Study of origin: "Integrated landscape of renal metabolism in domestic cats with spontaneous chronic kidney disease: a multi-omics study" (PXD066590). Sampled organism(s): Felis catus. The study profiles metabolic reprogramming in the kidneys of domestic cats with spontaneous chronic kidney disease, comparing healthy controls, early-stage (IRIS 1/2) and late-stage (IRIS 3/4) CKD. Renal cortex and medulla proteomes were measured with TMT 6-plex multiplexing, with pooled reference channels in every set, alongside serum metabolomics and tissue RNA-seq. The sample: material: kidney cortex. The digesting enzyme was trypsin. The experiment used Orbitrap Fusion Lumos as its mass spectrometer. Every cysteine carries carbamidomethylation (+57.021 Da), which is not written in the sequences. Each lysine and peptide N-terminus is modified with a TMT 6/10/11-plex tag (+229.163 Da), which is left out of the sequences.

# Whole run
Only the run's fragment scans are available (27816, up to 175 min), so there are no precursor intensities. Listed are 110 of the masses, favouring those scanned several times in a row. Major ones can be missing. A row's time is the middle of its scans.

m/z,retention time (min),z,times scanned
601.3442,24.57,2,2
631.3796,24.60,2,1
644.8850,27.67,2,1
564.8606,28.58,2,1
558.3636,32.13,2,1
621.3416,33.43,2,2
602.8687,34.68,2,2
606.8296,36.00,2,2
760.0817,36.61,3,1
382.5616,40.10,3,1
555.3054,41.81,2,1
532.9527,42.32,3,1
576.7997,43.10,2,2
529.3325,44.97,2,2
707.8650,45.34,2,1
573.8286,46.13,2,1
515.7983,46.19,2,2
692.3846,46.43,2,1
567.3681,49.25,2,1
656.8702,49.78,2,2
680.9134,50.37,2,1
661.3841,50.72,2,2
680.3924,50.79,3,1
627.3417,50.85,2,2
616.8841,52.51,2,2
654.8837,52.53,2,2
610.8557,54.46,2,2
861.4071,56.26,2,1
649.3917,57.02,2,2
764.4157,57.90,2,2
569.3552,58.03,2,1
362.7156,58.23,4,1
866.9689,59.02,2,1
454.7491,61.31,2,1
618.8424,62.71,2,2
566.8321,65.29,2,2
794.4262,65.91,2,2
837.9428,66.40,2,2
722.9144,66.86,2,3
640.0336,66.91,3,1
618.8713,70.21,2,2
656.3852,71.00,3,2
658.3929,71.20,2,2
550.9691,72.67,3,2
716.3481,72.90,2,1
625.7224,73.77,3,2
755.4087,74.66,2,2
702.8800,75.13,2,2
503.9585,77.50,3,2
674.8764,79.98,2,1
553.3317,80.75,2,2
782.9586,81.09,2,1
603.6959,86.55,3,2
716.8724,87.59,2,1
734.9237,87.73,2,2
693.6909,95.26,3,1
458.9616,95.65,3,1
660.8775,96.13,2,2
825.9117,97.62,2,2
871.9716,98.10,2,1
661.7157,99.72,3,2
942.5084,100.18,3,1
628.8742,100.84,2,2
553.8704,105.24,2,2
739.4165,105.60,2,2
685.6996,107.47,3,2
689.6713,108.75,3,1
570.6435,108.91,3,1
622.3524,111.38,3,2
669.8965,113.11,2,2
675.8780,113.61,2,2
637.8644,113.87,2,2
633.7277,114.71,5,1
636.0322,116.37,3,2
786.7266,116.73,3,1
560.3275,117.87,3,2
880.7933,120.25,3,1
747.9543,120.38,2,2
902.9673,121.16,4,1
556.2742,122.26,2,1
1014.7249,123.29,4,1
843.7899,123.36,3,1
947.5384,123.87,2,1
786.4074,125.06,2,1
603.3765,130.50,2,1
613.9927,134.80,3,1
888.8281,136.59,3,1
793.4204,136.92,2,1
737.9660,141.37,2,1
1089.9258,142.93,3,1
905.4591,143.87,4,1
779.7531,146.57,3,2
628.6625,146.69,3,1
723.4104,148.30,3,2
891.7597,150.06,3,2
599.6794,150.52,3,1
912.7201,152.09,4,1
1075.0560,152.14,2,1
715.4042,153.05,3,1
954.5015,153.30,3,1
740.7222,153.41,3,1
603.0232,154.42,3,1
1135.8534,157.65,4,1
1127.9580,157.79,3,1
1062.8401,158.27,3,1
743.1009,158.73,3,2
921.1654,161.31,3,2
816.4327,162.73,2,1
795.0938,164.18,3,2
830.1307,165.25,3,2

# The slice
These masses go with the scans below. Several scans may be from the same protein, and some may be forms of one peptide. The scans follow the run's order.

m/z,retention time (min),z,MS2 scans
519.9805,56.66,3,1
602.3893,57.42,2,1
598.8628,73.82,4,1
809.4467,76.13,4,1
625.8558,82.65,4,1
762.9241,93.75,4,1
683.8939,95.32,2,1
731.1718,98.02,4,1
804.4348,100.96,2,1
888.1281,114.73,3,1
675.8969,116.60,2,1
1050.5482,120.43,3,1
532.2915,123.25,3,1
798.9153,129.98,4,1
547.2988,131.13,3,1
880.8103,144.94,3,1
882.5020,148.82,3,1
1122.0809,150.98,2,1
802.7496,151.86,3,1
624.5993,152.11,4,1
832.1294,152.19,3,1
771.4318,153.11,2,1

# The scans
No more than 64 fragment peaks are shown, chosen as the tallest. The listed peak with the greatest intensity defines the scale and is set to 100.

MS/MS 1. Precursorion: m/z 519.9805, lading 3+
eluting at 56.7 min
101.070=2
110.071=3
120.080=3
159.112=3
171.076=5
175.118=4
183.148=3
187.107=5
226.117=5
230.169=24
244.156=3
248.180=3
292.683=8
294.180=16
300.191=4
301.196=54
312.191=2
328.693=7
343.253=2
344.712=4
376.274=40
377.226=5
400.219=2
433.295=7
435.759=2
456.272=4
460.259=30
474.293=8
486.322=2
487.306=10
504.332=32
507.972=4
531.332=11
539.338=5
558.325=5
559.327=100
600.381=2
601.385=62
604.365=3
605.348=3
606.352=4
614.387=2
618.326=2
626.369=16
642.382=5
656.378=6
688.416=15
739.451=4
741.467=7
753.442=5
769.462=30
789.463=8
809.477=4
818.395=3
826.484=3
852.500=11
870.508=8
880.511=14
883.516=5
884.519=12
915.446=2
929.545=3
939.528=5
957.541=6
Peak identities: [(101.070, "imm. Q"), (226.117, "int(PQ)"), (230.169, "tag ion"), (244.156, "y(2)-NH3²⁺"), (292.683, "y(3)-NH3²⁺"), (294.180, "int(PLT-H2O)"), (301.196, "y(3)²⁺"), (312.191, "int(PLT)"), (344.712, "y(4)²⁺"), (376.274, "y(1)"), (460.259, "b(2)"), (486.322, "y(2)-H2O"), (487.306, "y(2)-NH3"), (504.332, "y(2)"), (531.332, "a(3)"), (559.327, "b(3)"), (601.385, "y(3)"), (605.348, "y(9)-H2O²⁺"), (656.378, "b(4)"), (688.416, "y(4)"), (741.467, "a(5)"), (769.462, "b(5)"), (789.463, "y(5)"), (852.500, "b(6)-H2O"), (870.508, "b(6)"), (929.545, "a(7)"), (939.528, "b(7)-H2O"), (957.541, "b(7)")]
Match: TEVPLTSPQK
Conf.: high

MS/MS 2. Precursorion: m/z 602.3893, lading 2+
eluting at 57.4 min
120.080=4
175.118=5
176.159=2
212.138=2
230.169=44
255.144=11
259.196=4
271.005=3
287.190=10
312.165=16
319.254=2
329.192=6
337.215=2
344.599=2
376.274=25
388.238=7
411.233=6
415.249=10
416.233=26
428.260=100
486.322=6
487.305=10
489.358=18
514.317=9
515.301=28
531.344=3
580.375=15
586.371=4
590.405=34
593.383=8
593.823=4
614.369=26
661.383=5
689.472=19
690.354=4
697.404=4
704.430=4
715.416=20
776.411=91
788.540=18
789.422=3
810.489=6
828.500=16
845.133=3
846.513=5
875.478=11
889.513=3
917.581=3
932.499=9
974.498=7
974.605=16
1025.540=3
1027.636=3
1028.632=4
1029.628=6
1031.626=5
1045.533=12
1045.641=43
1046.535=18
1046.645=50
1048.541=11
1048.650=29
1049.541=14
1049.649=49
Peak identities: [(230.169, "tag ion"), (259.196, "a(1)"), (287.190, "b(1)"), (376.274, "y(1)"), (388.238, "a(2)"), (416.233, "b(2)"), (487.305, "a(3)"), (489.358, "y(2)"), (515.301, "b(3)"), (586.371, "a(4)"), (590.405, "y(3)"), (593.383, "precursor-H2O²⁺"), (614.369, "b(4)"), (689.472, "y(4)"), (697.404, "b(5)-H2O"), (715.416, "b(5)"), (788.540, "y(5)"), (810.489, "b(6)-H2O"), (828.500, "b(6)"), (917.581, "y(6)")]
Match: GEVVTLK
Conf.: high

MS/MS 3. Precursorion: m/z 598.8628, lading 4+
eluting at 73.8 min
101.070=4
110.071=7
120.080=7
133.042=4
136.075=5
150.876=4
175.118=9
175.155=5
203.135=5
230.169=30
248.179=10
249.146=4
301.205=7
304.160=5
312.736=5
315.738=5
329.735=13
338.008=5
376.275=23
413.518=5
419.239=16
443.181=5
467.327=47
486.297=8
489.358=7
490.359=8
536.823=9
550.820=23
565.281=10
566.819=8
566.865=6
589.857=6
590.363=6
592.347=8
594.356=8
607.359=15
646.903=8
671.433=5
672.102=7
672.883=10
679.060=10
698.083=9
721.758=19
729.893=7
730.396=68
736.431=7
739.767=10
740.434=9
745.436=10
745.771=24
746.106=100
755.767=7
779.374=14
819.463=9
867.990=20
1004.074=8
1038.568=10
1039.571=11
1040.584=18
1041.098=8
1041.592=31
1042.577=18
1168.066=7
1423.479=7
Peak identities: [(230.169, "tag ion"), (301.205, "b(1)"), (329.735, "b(2)²⁺"), (376.275, "y(1)"), (467.327, "y(4)²⁺"), (486.297, "b(5)²⁺"), (550.820, "b(6)²⁺"), (590.363, "y(6)²⁺"), (594.356, "precursor-H2O⁴⁺"), (607.359, "b(7)²⁺"), (646.903, "y(7)²⁺"), (672.883, "b(8)²⁺"), (698.083, "y(12)³⁺"), (730.396, "b(9)²⁺"), (819.463, "y(10)²⁺"), (867.990, "y(11)²⁺")]
Match: AKPSEELMDISKK
Conf.: high

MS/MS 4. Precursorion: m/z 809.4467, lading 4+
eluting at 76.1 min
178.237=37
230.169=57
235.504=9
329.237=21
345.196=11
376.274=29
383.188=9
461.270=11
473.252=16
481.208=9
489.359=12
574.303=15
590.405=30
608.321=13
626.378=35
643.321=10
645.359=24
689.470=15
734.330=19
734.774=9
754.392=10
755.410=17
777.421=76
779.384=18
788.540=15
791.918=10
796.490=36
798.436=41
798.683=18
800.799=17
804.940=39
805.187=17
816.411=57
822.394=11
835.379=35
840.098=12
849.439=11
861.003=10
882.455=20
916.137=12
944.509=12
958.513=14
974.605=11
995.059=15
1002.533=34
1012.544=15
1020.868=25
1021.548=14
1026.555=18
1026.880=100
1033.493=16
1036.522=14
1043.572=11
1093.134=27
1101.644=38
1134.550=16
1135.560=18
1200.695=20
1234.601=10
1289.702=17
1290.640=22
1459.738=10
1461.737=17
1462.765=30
Relative to scan 2, this peptide measures about 2030.99 Da heavier. Shared peaks include scan 2's y(1), y(2), y(3), y(4) and y(5).
Peak identities: [(230.169, "tag ion"), (345.196, "b(1)"), (376.274, "y(1)"), (473.252, "b(2)"), (489.359, "y(2)"), (574.303, "b(3)"), (590.405, "y(3)"), (626.378, "y(12)³⁺"), (689.470, "y(4)"), (734.330, "b(4)"), (734.774, "y(15)³⁺"), (754.392, "b(15)³⁺"), (788.540, "y(5)"), (796.490, "y(10)²⁺"), (800.799, "y(17)³⁺"), (804.940, "precursor-H2O⁴⁺"), (805.187, "precursor-NH3⁴⁺"), (816.411, "b(17)³⁺"), (822.394, "b(12)²⁺"), (835.379, "b(5)"), (849.439, "b(18)³⁺"), (861.003, "y(11)²⁺"), (882.455, "b(19)³⁺"), (916.137, "b(20)³⁺"), (974.605, "y(7)"), (995.059, "y(13)-NH3²⁺"), (1093.134, "y(15)-NH3²⁺"), (1101.644, "y(15)²⁺"), (1200.695, "y(17)²⁺")]
Match: DQTCTPTPVEREPYKGEVVTLK
Conf.: high

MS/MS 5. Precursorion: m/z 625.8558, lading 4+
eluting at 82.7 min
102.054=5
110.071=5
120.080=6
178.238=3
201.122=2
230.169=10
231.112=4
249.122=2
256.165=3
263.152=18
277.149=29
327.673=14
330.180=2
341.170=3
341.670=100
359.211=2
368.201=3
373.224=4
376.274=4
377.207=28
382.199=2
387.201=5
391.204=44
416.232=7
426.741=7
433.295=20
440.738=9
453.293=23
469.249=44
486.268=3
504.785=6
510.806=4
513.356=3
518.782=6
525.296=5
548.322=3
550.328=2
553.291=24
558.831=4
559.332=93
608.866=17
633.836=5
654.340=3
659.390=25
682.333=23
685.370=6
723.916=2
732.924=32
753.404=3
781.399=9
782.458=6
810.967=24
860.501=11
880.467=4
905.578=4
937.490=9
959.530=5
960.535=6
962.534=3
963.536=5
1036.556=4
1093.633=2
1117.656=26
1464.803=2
Peak identities: [(102.054, "imm. E"), (110.071, "imm. H"), (120.080, "imm. F"), (201.122, "int(TV)"), (230.169, "tag ion"), (231.112, "int(FT-H2O)"), (249.122, "int(FT)"), (256.165, "int(VVG)"), (277.149, "b(3)²⁺"), (341.670, "b(4)²⁺"), (359.211, "b(1)"), (373.224, "y(6)³⁺"), (376.274, "y(1)"), (382.199, "b(5)-H2O²⁺"), (391.204, "b(5)²⁺"), (416.232, "b(2)"), (433.295, "y(2)"), (440.738, "b(6)²⁺"), (453.293, "y(4)²⁺"), (469.249, "b(7)²⁺"), (510.806, "y(5)²⁺"), (518.782, "b(8)²⁺"), (525.296, "a(3)"), (548.322, "y(3)"), (550.328, "y(6)-H2O²⁺"), (553.291, "b(3)"), (559.332, "y(6)²⁺"), (608.866, "y(7)²⁺"), (633.836, "b(10)-H2O²⁺"), (654.340, "a(4)"), (659.390, "y(8)²⁺"), (682.333, "b(4)"), (685.370, "int(PDKD)"), (723.916, "y(9)-H2O²⁺"), (732.924, "y(9)²⁺"), (753.404, "a(5)"), (781.399, "b(5)"), (782.458, "y(10)²⁺"), (810.967, "y(11)²⁺"), (860.501, "y(12)²⁺"), (880.467, "b(6)"), (905.578, "y(4)"), (937.490, "b(7)"), (1036.556, "b(8)"), (1117.656, "y(6)")]
Match: EGHEVVGVFTVPDKDGK
Conf.: high

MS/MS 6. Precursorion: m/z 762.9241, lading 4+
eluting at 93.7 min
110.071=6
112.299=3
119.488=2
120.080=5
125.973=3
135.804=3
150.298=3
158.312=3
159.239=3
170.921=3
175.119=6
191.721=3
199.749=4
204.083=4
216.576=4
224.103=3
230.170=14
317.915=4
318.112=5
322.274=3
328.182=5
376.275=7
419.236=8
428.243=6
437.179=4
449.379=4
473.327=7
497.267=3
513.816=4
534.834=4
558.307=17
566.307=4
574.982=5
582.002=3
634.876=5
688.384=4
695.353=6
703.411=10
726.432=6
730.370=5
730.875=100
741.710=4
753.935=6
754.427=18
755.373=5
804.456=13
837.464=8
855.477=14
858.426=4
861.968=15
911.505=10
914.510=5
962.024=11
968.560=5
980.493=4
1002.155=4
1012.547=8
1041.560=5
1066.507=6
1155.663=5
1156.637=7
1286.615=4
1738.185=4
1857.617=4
Peak identities: [(110.071, "imm. H"), (230.170, "tag ion"), (376.275, "y(1)"), (473.327, "y(2)"), (513.816, "y(7)²⁺"), (558.307, "b(4)"), (574.982, "y(13)³⁺"), (634.876, "y(9)²⁺"), (703.411, "y(10)²⁺"), (726.432, "a(6)"), (753.935, "y(11)²⁺"), (754.427, "b(6)"), (804.456, "y(12)²⁺"), (837.464, "b(7)-H2O"), (855.477, "b(7)"), (861.968, "y(13)²⁺"), (911.505, "y(14)²⁺"), (962.024, "y(15)²⁺"), (968.560, "b(8)"), (1012.547, "y(16)²⁺"), (1155.663, "y(8)")]
Match: AEAGPVTLGTTVDTTHLENVSPRPK
Conf.: high

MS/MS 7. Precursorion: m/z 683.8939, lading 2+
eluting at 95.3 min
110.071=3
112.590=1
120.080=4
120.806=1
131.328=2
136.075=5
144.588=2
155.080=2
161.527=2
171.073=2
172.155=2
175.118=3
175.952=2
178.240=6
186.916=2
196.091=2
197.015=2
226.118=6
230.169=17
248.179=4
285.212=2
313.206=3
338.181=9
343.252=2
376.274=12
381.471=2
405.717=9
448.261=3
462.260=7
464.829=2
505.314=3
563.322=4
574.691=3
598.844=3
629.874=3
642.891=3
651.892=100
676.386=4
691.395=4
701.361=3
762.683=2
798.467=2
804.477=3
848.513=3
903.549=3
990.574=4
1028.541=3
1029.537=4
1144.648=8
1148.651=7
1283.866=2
Peak identities: [(230.169, "tag ion"), (376.274, "y(1)"), (505.314, "y(2)"), (651.892, "precursor-CH4SO²⁺"), (676.386, "b(4)"), (691.395, "y(3)"), (798.467, "b(5)-CH4SO"), (804.477, "y(4)"), (903.549, "y(5)"), (990.574, "y(6)")]
Match: M(+15.99)SVIWEK
Conf.: fairly high

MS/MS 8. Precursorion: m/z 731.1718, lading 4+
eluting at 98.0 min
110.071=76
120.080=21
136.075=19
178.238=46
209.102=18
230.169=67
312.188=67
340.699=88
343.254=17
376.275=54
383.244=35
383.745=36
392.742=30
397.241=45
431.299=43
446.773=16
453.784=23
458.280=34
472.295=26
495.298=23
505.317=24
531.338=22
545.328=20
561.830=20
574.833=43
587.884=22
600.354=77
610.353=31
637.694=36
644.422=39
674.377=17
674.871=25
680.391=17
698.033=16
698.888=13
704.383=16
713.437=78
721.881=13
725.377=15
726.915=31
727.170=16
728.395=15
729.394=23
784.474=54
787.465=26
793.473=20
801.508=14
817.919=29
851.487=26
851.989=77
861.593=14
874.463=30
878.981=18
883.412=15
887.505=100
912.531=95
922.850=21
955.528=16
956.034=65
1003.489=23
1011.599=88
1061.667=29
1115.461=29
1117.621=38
Peak identities: [(110.071, "imm. H"), (209.102, "int(HA)"), (230.169, "tag ion"), (376.275, "y(1)"), (431.299, "y(4)²⁺"), (472.295, "b(2)"), (531.338, "y(6)²⁺"), (574.833, "b(9)²⁺"), (587.884, "y(7)²⁺"), (600.354, "b(4)"), (610.353, "b(10)²⁺"), (637.694, "y(14)³⁺"), (644.422, "y(8)²⁺"), (674.871, "b(11)²⁺"), (713.437, "b(5)"), (726.915, "precursor-NH3⁴⁺"), (727.170, "precursor-NH3⁴⁺ M+1"), (784.474, "b(6)"), (787.465, "y(11)²⁺"), (817.919, "b(14)²⁺"), (851.989, "y(12)²⁺"), (861.593, "y(4)"), (874.463, "b(15)²⁺"), (887.505, "y(13)²⁺"), (912.531, "b(7)"), (956.034, "y(14)²⁺"), (1011.599, "b(8)"), (1061.667, "y(6)")]
Match: EIGAIAQVHAENGDLIAEGAKK
Conf.: high

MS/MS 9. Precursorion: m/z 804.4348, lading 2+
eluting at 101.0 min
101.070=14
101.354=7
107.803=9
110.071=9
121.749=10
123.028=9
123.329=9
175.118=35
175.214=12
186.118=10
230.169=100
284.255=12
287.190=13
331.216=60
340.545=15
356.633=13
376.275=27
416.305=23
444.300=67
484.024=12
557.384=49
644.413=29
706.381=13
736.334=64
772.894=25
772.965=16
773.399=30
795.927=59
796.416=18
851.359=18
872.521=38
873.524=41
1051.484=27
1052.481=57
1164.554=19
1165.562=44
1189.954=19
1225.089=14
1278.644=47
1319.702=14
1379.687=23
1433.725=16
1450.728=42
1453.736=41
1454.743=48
Peak identities: [(101.070, "imm. Q"), (175.118, "y(1)"), (230.169, "tag ion"), (331.216, "b(1)"), (416.305, "a(2)"), (444.300, "b(2)"), (557.384, "b(3)"), (644.413, "b(4)"), (736.334, "y(6)"), (795.927, "precursor-NH3²⁺"), (851.359, "y(7)"), (872.521, "b(6)"), (873.524, "b(6) M+1"), (1051.484, "y(9)"), (1164.554, "y(10)"), (1319.702, "b(10)"), (1433.725, "b(11)")]
Match: TIISLDTSQMNR
Conf.: high

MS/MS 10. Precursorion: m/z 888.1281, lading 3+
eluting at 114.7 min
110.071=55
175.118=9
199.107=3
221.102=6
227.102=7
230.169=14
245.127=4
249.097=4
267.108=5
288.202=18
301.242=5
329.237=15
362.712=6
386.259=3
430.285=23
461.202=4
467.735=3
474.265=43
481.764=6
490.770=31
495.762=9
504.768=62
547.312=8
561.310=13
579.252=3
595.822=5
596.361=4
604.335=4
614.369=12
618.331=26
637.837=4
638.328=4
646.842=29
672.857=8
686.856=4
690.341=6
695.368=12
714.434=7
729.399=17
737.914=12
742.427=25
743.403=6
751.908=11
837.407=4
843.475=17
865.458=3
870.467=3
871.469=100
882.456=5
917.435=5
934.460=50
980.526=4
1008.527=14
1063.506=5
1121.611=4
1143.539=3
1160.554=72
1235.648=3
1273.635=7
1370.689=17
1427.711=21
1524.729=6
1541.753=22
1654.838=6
Peak identities: -
Match: not identified

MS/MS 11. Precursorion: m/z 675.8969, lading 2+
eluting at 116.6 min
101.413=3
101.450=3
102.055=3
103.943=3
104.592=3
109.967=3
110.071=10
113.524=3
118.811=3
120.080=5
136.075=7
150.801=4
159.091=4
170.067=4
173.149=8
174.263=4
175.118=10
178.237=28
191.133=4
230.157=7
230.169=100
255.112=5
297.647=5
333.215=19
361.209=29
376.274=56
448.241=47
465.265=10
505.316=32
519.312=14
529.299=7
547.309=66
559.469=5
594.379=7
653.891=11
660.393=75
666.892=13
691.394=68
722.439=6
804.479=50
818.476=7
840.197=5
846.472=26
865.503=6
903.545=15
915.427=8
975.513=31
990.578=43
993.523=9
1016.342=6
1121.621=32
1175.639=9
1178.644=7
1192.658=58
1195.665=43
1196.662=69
Against scan 7, the neutral mass is about 15.99 Da lighter. Recurring here: that scan's y(1), y(2), y(3), y(4), y(5) and y(6). Shifted by that mass: that scan's b(4) to 660.393.
Peak identities: [(102.055, "imm. E"), (159.091, "imm. W"), (230.169, "tag ion"), (333.215, "a(1)"), (361.209, "b(1)"), (376.274, "y(1)"), (448.241, "b(2)"), (505.316, "y(2)"), (519.312, "a(3)"), (529.299, "b(3)-H2O"), (547.309, "b(3)"), (660.393, "b(4)"), (666.892, "precursor-H2O²⁺"), (691.394, "y(3)"), (804.479, "y(4)"), (818.476, "a(5)"), (846.472, "b(5)"), (903.545, "y(5)"), (975.513, "b(6)"), (990.578, "y(6)")]
Match: MSVIWEK
Conf.: high

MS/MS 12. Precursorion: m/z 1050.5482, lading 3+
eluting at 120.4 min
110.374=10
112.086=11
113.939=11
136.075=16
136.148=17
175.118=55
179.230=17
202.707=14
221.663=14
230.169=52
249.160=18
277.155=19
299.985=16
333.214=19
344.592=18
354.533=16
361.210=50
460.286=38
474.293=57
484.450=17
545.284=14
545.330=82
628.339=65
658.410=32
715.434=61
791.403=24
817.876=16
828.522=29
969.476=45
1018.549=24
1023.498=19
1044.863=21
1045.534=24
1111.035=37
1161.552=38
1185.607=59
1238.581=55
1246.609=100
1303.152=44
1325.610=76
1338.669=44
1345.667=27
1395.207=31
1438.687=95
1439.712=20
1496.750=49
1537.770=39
Peak identities: [(112.086, "imm. R-NH3"), (175.118, "y(1)"), (230.169, "tag ion"), (333.214, "a(1)"), (361.210, "b(1)"), (460.286, "y(4)"), (474.293, "b(2)"), (545.330, "b(3)"), (658.410, "b(4)"), (715.434, "b(5)"), (828.522, "b(6)"), (969.476, "y(17)²⁺"), (1044.863, "precursor-NH3³⁺"), (1111.035, "y(20)²⁺"), (1161.552, "y(21)²⁺"), (1185.607, "y(11)"), (1246.609, "y(23)²⁺"), (1303.152, "y(24)²⁺"), (1338.669, "y(25)²⁺"), (1345.667, "b(23)²⁺"), (1395.207, "y(26)²⁺")]
Match: MLALGITGPEGHELCRPEAVEAEATLR
Conf.: fairly high

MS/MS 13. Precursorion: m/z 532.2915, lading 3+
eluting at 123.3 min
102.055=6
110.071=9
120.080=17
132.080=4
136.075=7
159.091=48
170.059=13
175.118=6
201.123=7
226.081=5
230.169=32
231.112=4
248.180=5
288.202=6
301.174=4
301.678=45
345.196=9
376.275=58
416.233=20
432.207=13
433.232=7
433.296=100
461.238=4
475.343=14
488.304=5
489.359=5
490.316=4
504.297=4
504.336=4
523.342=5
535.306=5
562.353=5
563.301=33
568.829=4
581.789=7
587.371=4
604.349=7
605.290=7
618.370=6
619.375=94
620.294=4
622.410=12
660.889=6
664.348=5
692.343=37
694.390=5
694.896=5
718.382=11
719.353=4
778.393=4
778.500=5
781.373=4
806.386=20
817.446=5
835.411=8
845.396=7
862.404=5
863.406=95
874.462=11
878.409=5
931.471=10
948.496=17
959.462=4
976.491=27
Peak identities: [(102.055, "imm. E"), (120.080, "imm. F"), (159.091, "imm. W"), (230.169, "tag ion"), (301.678, "y(3)-NH3²⁺"), (345.196, "b(1)"), (376.275, "y(1)"), (416.233, "b(2)"), (433.296, "y(2)"), (535.306, "a(3)"), (563.301, "b(3)"), (619.375, "y(3)"), (664.348, "a(4)"), (692.343, "b(4)"), (778.393, "a(5)"), (806.386, "b(5)"), (835.411, "a(6)"), (845.396, "b(6)-H2O"), (863.406, "b(6)"), (948.496, "a(7)"), (959.462, "b(7)-NH3"), (976.491, "b(7)")]
Match: DAFENGLWGK
Conf.: high

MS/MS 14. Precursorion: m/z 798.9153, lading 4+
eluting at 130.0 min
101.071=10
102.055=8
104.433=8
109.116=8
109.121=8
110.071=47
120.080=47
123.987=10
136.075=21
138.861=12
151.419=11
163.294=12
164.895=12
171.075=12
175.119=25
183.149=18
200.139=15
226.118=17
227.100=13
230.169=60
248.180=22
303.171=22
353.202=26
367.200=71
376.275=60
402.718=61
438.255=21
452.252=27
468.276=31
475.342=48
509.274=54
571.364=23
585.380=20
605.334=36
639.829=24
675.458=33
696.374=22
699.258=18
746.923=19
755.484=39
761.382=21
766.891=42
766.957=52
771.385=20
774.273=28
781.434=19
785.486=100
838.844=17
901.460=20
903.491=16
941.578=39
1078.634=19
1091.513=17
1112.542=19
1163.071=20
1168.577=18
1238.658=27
Peak identities: [(101.071, "imm. Q"), (102.055, "imm. E"), (110.071, "imm. H"), (120.080, "imm. F"), (175.119, "y(1)"), (230.169, "tag ion"), (303.171, "b(3)²⁺"), (367.200, "b(4)²⁺"), (402.718, "b(5)²⁺"), (452.252, "b(6)²⁺"), (468.276, "b(2)"), (509.274, "b(7)²⁺"), (605.334, "b(3)"), (639.829, "b(9)²⁺"), (696.374, "b(10)²⁺"), (785.486, "y(7)"), (901.460, "y(16)²⁺"), (903.491, "b(6)"), (941.578, "y(9)"), (1078.634, "y(10)"), (1238.658, "y(11)")]
Match: THHQAVNFNIFEGMVCHGVPLVTISR
Conf.: high

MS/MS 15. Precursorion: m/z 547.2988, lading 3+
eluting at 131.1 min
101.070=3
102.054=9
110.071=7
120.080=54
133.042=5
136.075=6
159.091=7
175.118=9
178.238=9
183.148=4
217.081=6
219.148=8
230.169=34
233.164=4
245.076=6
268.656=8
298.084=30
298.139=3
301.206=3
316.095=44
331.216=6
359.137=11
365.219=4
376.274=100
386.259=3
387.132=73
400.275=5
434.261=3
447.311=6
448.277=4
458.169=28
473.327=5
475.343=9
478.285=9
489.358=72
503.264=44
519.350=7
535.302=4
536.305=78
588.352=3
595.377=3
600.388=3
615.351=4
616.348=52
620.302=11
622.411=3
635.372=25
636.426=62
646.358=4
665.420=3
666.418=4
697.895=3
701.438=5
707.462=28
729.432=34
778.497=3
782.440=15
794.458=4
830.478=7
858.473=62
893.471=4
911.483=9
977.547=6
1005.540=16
Peak identities: [(101.070, "imm. Q"), (102.054, "imm. E"), (230.169, "tag ion"), (301.206, "b(1)"), (376.274, "y(1)"), (400.275, "b(2)"), (588.352, "a(4)"), (616.348, "b(4)"), (635.372, "y(3)"), (701.438, "a(5)"), (729.432, "b(5)")]
Match: AVSEIM(+15.99)EMQK
Conf.: fairly high

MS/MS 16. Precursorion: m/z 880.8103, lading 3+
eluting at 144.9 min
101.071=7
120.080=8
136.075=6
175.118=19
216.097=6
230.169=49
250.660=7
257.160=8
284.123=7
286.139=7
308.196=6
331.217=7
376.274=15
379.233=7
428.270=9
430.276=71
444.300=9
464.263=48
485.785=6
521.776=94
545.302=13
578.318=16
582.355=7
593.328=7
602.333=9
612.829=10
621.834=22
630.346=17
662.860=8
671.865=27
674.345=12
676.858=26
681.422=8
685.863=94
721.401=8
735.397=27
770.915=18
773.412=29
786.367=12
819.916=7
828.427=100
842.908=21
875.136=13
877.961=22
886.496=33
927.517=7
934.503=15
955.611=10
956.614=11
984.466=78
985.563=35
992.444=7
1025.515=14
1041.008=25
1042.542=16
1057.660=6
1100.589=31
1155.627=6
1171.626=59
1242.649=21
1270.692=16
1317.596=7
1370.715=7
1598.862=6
Peak identities: [(101.071, "imm. Q"), (175.118, "y(1)"), (216.097, "int(SQ)"), (230.169, "tag ion"), (250.660, "b(3)²⁺"), (257.160, "y(2)-NH3"), (286.139, "int(VAD)"), (430.276, "y(4)"), (464.263, "b(7)²⁺"), (521.776, "b(8)²⁺"), (545.302, "y(5)"), (578.318, "b(9)²⁺"), (582.355, "b(4)-NH3"), (612.829, "b(10)-H2O²⁺"), (621.834, "b(10)²⁺"), (674.345, "y(6)"), (676.858, "b(11)-H2O²⁺"), (681.422, "b(5)-NH3"), (685.863, "b(11)²⁺"), (735.397, "b(12)²⁺"), (770.915, "b(13)²⁺"), (773.412, "y(7)"), (819.916, "b(14)-NH3²⁺"), (828.427, "b(14)²⁺"), (875.136, "precursor-NH3³⁺"), (877.961, "b(15)²⁺"), (886.496, "y(8)"), (927.517, "b(7)"), (934.503, "b(16)²⁺"), (985.563, "y(9)"), (1025.515, "b(8)-NH3"), (1042.542, "b(8)"), (1100.589, "y(10)"), (1155.627, "b(9)"), (1171.626, "y(11)"), (1242.649, "b(10)"), (1270.692, "y(12)"), (1370.715, "b(11)"), (1598.862, "y(15)")]
Match: GGRVVNDDLSQVADVLVEDGVVR
Conf.: high

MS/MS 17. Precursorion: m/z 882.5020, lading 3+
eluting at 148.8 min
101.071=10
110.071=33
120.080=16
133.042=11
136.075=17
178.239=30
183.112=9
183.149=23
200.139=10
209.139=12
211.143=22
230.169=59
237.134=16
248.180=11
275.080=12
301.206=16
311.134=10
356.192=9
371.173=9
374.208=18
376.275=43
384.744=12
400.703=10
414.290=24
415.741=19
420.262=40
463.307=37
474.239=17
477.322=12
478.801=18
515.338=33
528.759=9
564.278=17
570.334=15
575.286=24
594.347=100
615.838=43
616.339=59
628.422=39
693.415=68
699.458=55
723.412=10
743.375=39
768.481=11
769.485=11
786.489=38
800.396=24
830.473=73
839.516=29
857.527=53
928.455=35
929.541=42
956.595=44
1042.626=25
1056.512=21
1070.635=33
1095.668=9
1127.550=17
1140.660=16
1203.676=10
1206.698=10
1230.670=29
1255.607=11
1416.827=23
Peak identities: [(110.071, "imm. H"), (133.042, "imm. C(cam)"), (136.075, "imm. Y"), (183.149, "int(PL-CO)"), (209.139, "int(VH-CO)"), (211.143, "int(PL)"), (230.169, "tag ion"), (237.134, "int(VH)"), (275.080, "int(NC)"), (301.206, "b(1)"), (371.173, "int(CPL)"), (374.208, "int(PLY)"), (376.275, "y(1)"), (414.290, "b(2)"), (415.741, "y(5)²⁺"), (463.307, "y(2)"), (515.338, "b(3)"), (594.347, "y(3)"), (628.422, "b(4)"), (693.415, "y(4)"), (699.458, "b(5)"), (723.412, "int(PLYIVH)"), (768.481, "b(6)-H2O"), (786.489, "b(6)"), (830.473, "y(5)"), (839.516, "b(7)-H2O"), (857.527, "b(7)"), (929.541, "y(6)"), (956.595, "b(8)"), (1042.626, "y(7)"), (1070.635, "b(9)"), (1230.670, "b(10)")]
Match: AITIASAVNCPLYIVHVMSK
Conf.: high

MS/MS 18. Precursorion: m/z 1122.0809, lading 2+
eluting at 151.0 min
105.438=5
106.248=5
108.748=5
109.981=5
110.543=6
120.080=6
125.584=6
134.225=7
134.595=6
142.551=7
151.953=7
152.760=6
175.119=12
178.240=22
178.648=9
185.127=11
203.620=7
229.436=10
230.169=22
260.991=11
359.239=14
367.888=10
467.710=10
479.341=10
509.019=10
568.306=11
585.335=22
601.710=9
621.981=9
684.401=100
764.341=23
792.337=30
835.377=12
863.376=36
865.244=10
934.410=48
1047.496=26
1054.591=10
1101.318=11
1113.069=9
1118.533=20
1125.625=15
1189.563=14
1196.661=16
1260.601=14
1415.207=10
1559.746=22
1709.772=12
Peak identities: [(175.119, "y(1)"), (185.127, "int(AL)"), (230.169, "tag ion"), (359.239, "y(3)"), (568.306, "y(5)-NH3"), (585.335, "y(5)"), (684.401, "y(6)"), (764.341, "a(5)"), (792.337, "b(5)"), (835.377, "a(6)"), (863.376, "b(6)"), (934.410, "b(7)"), (1047.496, "b(8)"), (1054.591, "y(10)"), (1113.069, "precursor-H2O²⁺"), (1118.533, "b(9)"), (1125.625, "y(11)"), (1189.563, "b(10)"), (1196.661, "y(12)"), (1260.601, "b(11)"), (1559.746, "b(14)")]
Match: GECSEAALAAALADVPELAR
Conf.: high

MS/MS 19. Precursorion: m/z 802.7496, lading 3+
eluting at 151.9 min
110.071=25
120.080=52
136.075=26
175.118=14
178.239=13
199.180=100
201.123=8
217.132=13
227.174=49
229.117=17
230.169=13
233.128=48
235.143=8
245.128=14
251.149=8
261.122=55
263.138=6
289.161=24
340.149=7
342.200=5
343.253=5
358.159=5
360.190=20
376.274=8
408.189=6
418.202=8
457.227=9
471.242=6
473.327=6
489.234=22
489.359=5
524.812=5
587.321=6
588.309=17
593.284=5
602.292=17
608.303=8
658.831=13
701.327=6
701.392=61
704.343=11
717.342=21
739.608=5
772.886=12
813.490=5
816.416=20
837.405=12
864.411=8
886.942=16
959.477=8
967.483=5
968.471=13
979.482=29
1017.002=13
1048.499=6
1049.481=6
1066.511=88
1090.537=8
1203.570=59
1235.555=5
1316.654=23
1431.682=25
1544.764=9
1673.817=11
Peak identities: -
Match: unassigned

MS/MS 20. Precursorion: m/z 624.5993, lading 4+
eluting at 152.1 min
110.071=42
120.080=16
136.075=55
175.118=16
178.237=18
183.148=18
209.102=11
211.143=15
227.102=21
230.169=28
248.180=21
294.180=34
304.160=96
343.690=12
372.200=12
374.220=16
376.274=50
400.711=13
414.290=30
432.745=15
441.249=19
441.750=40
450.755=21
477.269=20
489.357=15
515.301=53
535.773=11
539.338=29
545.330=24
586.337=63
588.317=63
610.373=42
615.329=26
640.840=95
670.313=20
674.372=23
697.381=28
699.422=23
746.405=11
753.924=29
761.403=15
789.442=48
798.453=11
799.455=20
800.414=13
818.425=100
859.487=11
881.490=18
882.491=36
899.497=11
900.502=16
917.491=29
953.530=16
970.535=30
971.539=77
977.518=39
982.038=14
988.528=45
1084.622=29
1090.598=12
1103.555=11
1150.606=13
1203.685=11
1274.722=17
Peak identities: [(175.118, "y(1)"), (230.169, "tag ion"), (304.160, "y(2)"), (414.290, "b(2)"), (535.773, "y(9)²⁺"), (545.330, "b(3)"), (640.840, "y(11)²⁺"), (670.313, "y(6)"), (674.372, "b(4)"), (697.381, "y(12)²⁺"), (753.924, "y(13)²⁺"), (761.403, "b(5)"), (789.442, "y(14)²⁺"), (800.414, "b(6)-H2O"), (818.425, "b(6)"), (917.491, "b(7)"), (988.528, "b(8)")]
Match: AIMESGVAILPLLMRPPGDER at M+1
Conf.: high

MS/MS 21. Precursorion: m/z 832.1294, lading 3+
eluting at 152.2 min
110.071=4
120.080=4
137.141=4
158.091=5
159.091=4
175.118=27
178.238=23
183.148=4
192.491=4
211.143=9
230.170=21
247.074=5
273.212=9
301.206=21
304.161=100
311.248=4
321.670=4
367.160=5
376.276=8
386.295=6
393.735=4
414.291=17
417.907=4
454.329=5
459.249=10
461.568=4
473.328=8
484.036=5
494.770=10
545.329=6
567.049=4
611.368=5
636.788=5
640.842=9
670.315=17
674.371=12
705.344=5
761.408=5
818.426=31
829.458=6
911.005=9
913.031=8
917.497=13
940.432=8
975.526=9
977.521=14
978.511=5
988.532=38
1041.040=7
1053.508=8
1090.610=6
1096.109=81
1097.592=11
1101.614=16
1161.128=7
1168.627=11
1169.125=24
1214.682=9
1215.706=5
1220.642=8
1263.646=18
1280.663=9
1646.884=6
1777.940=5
Peak identities: [(158.091, "y(1)-NH3"), (175.118, "y(1)"), (183.148, "int(LP-CO)"), (211.143, "int(LP)"), (230.170, "tag ion"), (273.212, "a(1)"), (301.206, "b(1)"), (304.161, "y(2)"), (367.160, "int(PPGD)"), (386.295, "a(2)"), (414.291, "b(2)"), (545.329, "b(3)"), (611.368, "int(PLLMR)"), (640.842, "y(11)²⁺"), (670.315, "y(6)"), (674.371, "b(4)"), (761.408, "b(5)"), (818.426, "b(6)"), (911.005, "y(17)²⁺"), (913.031, "b(15)²⁺"), (917.497, "b(7)"), (940.432, "y(8)-NH3"), (975.526, "y(18)²⁺"), (988.532, "b(8)"), (1041.040, "y(19)²⁺"), (1053.508, "y(9)-NH3"), (1096.109, "b(19)²⁺"), (1097.592, "y(20)²⁺"), (1101.614, "b(9)"), (1214.682, "b(10)"), (1263.646, "y(11)-NH3"), (1280.663, "y(11)")]
Match: AIMESGVAILPLLMRPPGDER
Conf.: high

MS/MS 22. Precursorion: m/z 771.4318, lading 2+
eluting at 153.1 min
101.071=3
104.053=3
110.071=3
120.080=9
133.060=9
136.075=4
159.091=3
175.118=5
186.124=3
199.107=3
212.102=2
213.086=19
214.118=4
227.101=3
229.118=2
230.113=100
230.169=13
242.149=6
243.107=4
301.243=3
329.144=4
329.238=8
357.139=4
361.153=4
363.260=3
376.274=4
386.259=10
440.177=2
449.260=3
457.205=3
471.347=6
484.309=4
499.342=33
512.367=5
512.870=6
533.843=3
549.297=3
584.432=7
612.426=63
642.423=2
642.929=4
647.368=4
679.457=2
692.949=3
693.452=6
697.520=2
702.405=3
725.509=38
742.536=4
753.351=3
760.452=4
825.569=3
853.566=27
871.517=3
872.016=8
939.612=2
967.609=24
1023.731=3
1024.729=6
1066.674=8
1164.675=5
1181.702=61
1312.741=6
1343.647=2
Peak identities: [(101.071, "imm. Q"), (104.053, "imm. M"), (133.060, "y(1)"), (186.124, "int(NV-CO)"), (212.102, "y(2)-H2O"), (213.086, "y(2)-NH3"), (214.118, "int(NV)"), (230.113, "y(2)"), (230.169, "tag ion"), (242.149, "int(LQ)"), (243.107, "int(QN)"), (301.243, "a(1)"), (329.144, "int(NVD)"), (329.238, "b(1)"), (361.153, "y(3)"), (386.259, "b(2)"), (457.205, "int(QNVD)"), (471.347, "a(3)"), (499.342, "b(3)"), (584.432, "a(4)"), (612.426, "b(4)"), (725.509, "b(5)"), (825.569, "a(6)"), (853.566, "b(6)"), (939.612, "a(7)"), (967.609, "b(7)"), (1066.674, "b(8)"), (1164.675, "b(9)-NH3"), (1181.702, "b(9)"), (1312.741, "b(10)")]
Match: VGLILQNVDMPN
Conf.: high

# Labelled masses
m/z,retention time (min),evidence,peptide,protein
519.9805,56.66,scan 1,TEVPLTSPQK,GM2A
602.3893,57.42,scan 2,GEVVTLK,DPYS
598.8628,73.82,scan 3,AKPSEELMDISKK,CES5A
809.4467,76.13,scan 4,DQTCTPTPVEREPYKGEVVTLK,DPYS
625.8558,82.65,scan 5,EGHEVVGVFTVPDKDGK,ALDH1L1
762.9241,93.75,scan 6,AEAGPVTLGTTVDTTHLENVSPRPK,AFAP1L2
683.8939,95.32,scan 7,M(+15.99)SVIWEK,DPYS
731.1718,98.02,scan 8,EIGAIAQVHAENGDLIAEGAKK,DPYS
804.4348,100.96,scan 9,TIISLDTSQMNR,AGPS
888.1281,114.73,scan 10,unlabelled,-
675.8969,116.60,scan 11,MSVIWEK,DPYS
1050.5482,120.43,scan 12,MLALGITGPEGHELCRPEAVEAEATLR,DPYS
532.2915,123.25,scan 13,DAFENGLWGK,ALDH1L1
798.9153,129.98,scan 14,THHQAVNFNIFEGMVCHGVPLVTISR,a variant or close relative of DPYS
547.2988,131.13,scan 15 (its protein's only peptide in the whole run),AVSEIM(+15.99)EMQK,IKBIP (rests on one peptide)
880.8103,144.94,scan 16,GGRVVNDDLSQVADVLVEDGVVR,DPYS
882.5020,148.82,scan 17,AITIASAVNCPLYIVHVMSK,DPYS
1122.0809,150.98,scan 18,GECSEAALAAALADVPELAR,GBE1
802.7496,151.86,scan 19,unlabelled,-
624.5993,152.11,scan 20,AIMESGVAILPLLMRPPGDER at M+1,CES5A
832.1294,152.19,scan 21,AIMESGVAILPLLMRPPGDER,CES5A
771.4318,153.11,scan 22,VGLILQNVDMPN,GBE1

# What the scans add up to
- Scans 2, 4, 7, 8, 11, 12, 14, 16 and 17: 8 peptides of Dihydropyrimidinase (DPYS, I4DDA6) or of its close relatives.
- Scans 3, 20 and 21: 2 peptides of Carboxylesterase 5A (CES5A, Q8I034). These scans cover residues 248-268 and 295-307 of its 545 residues.
- Scans 5 and 13: 2 peptides of 10-formyltetrahydrofolate dehydrogenase (ALDH1L1, A0ABI7XFW3). These scans cover residues 22-38 and 470-479 of its 902 residues.
- Scans 18 and 22: 2 peptides of 1,4-alpha-glucan-branching enzyme (GBE1, Q6T308). These scans cover residues 8-27 and 688-699 of its 699 residues.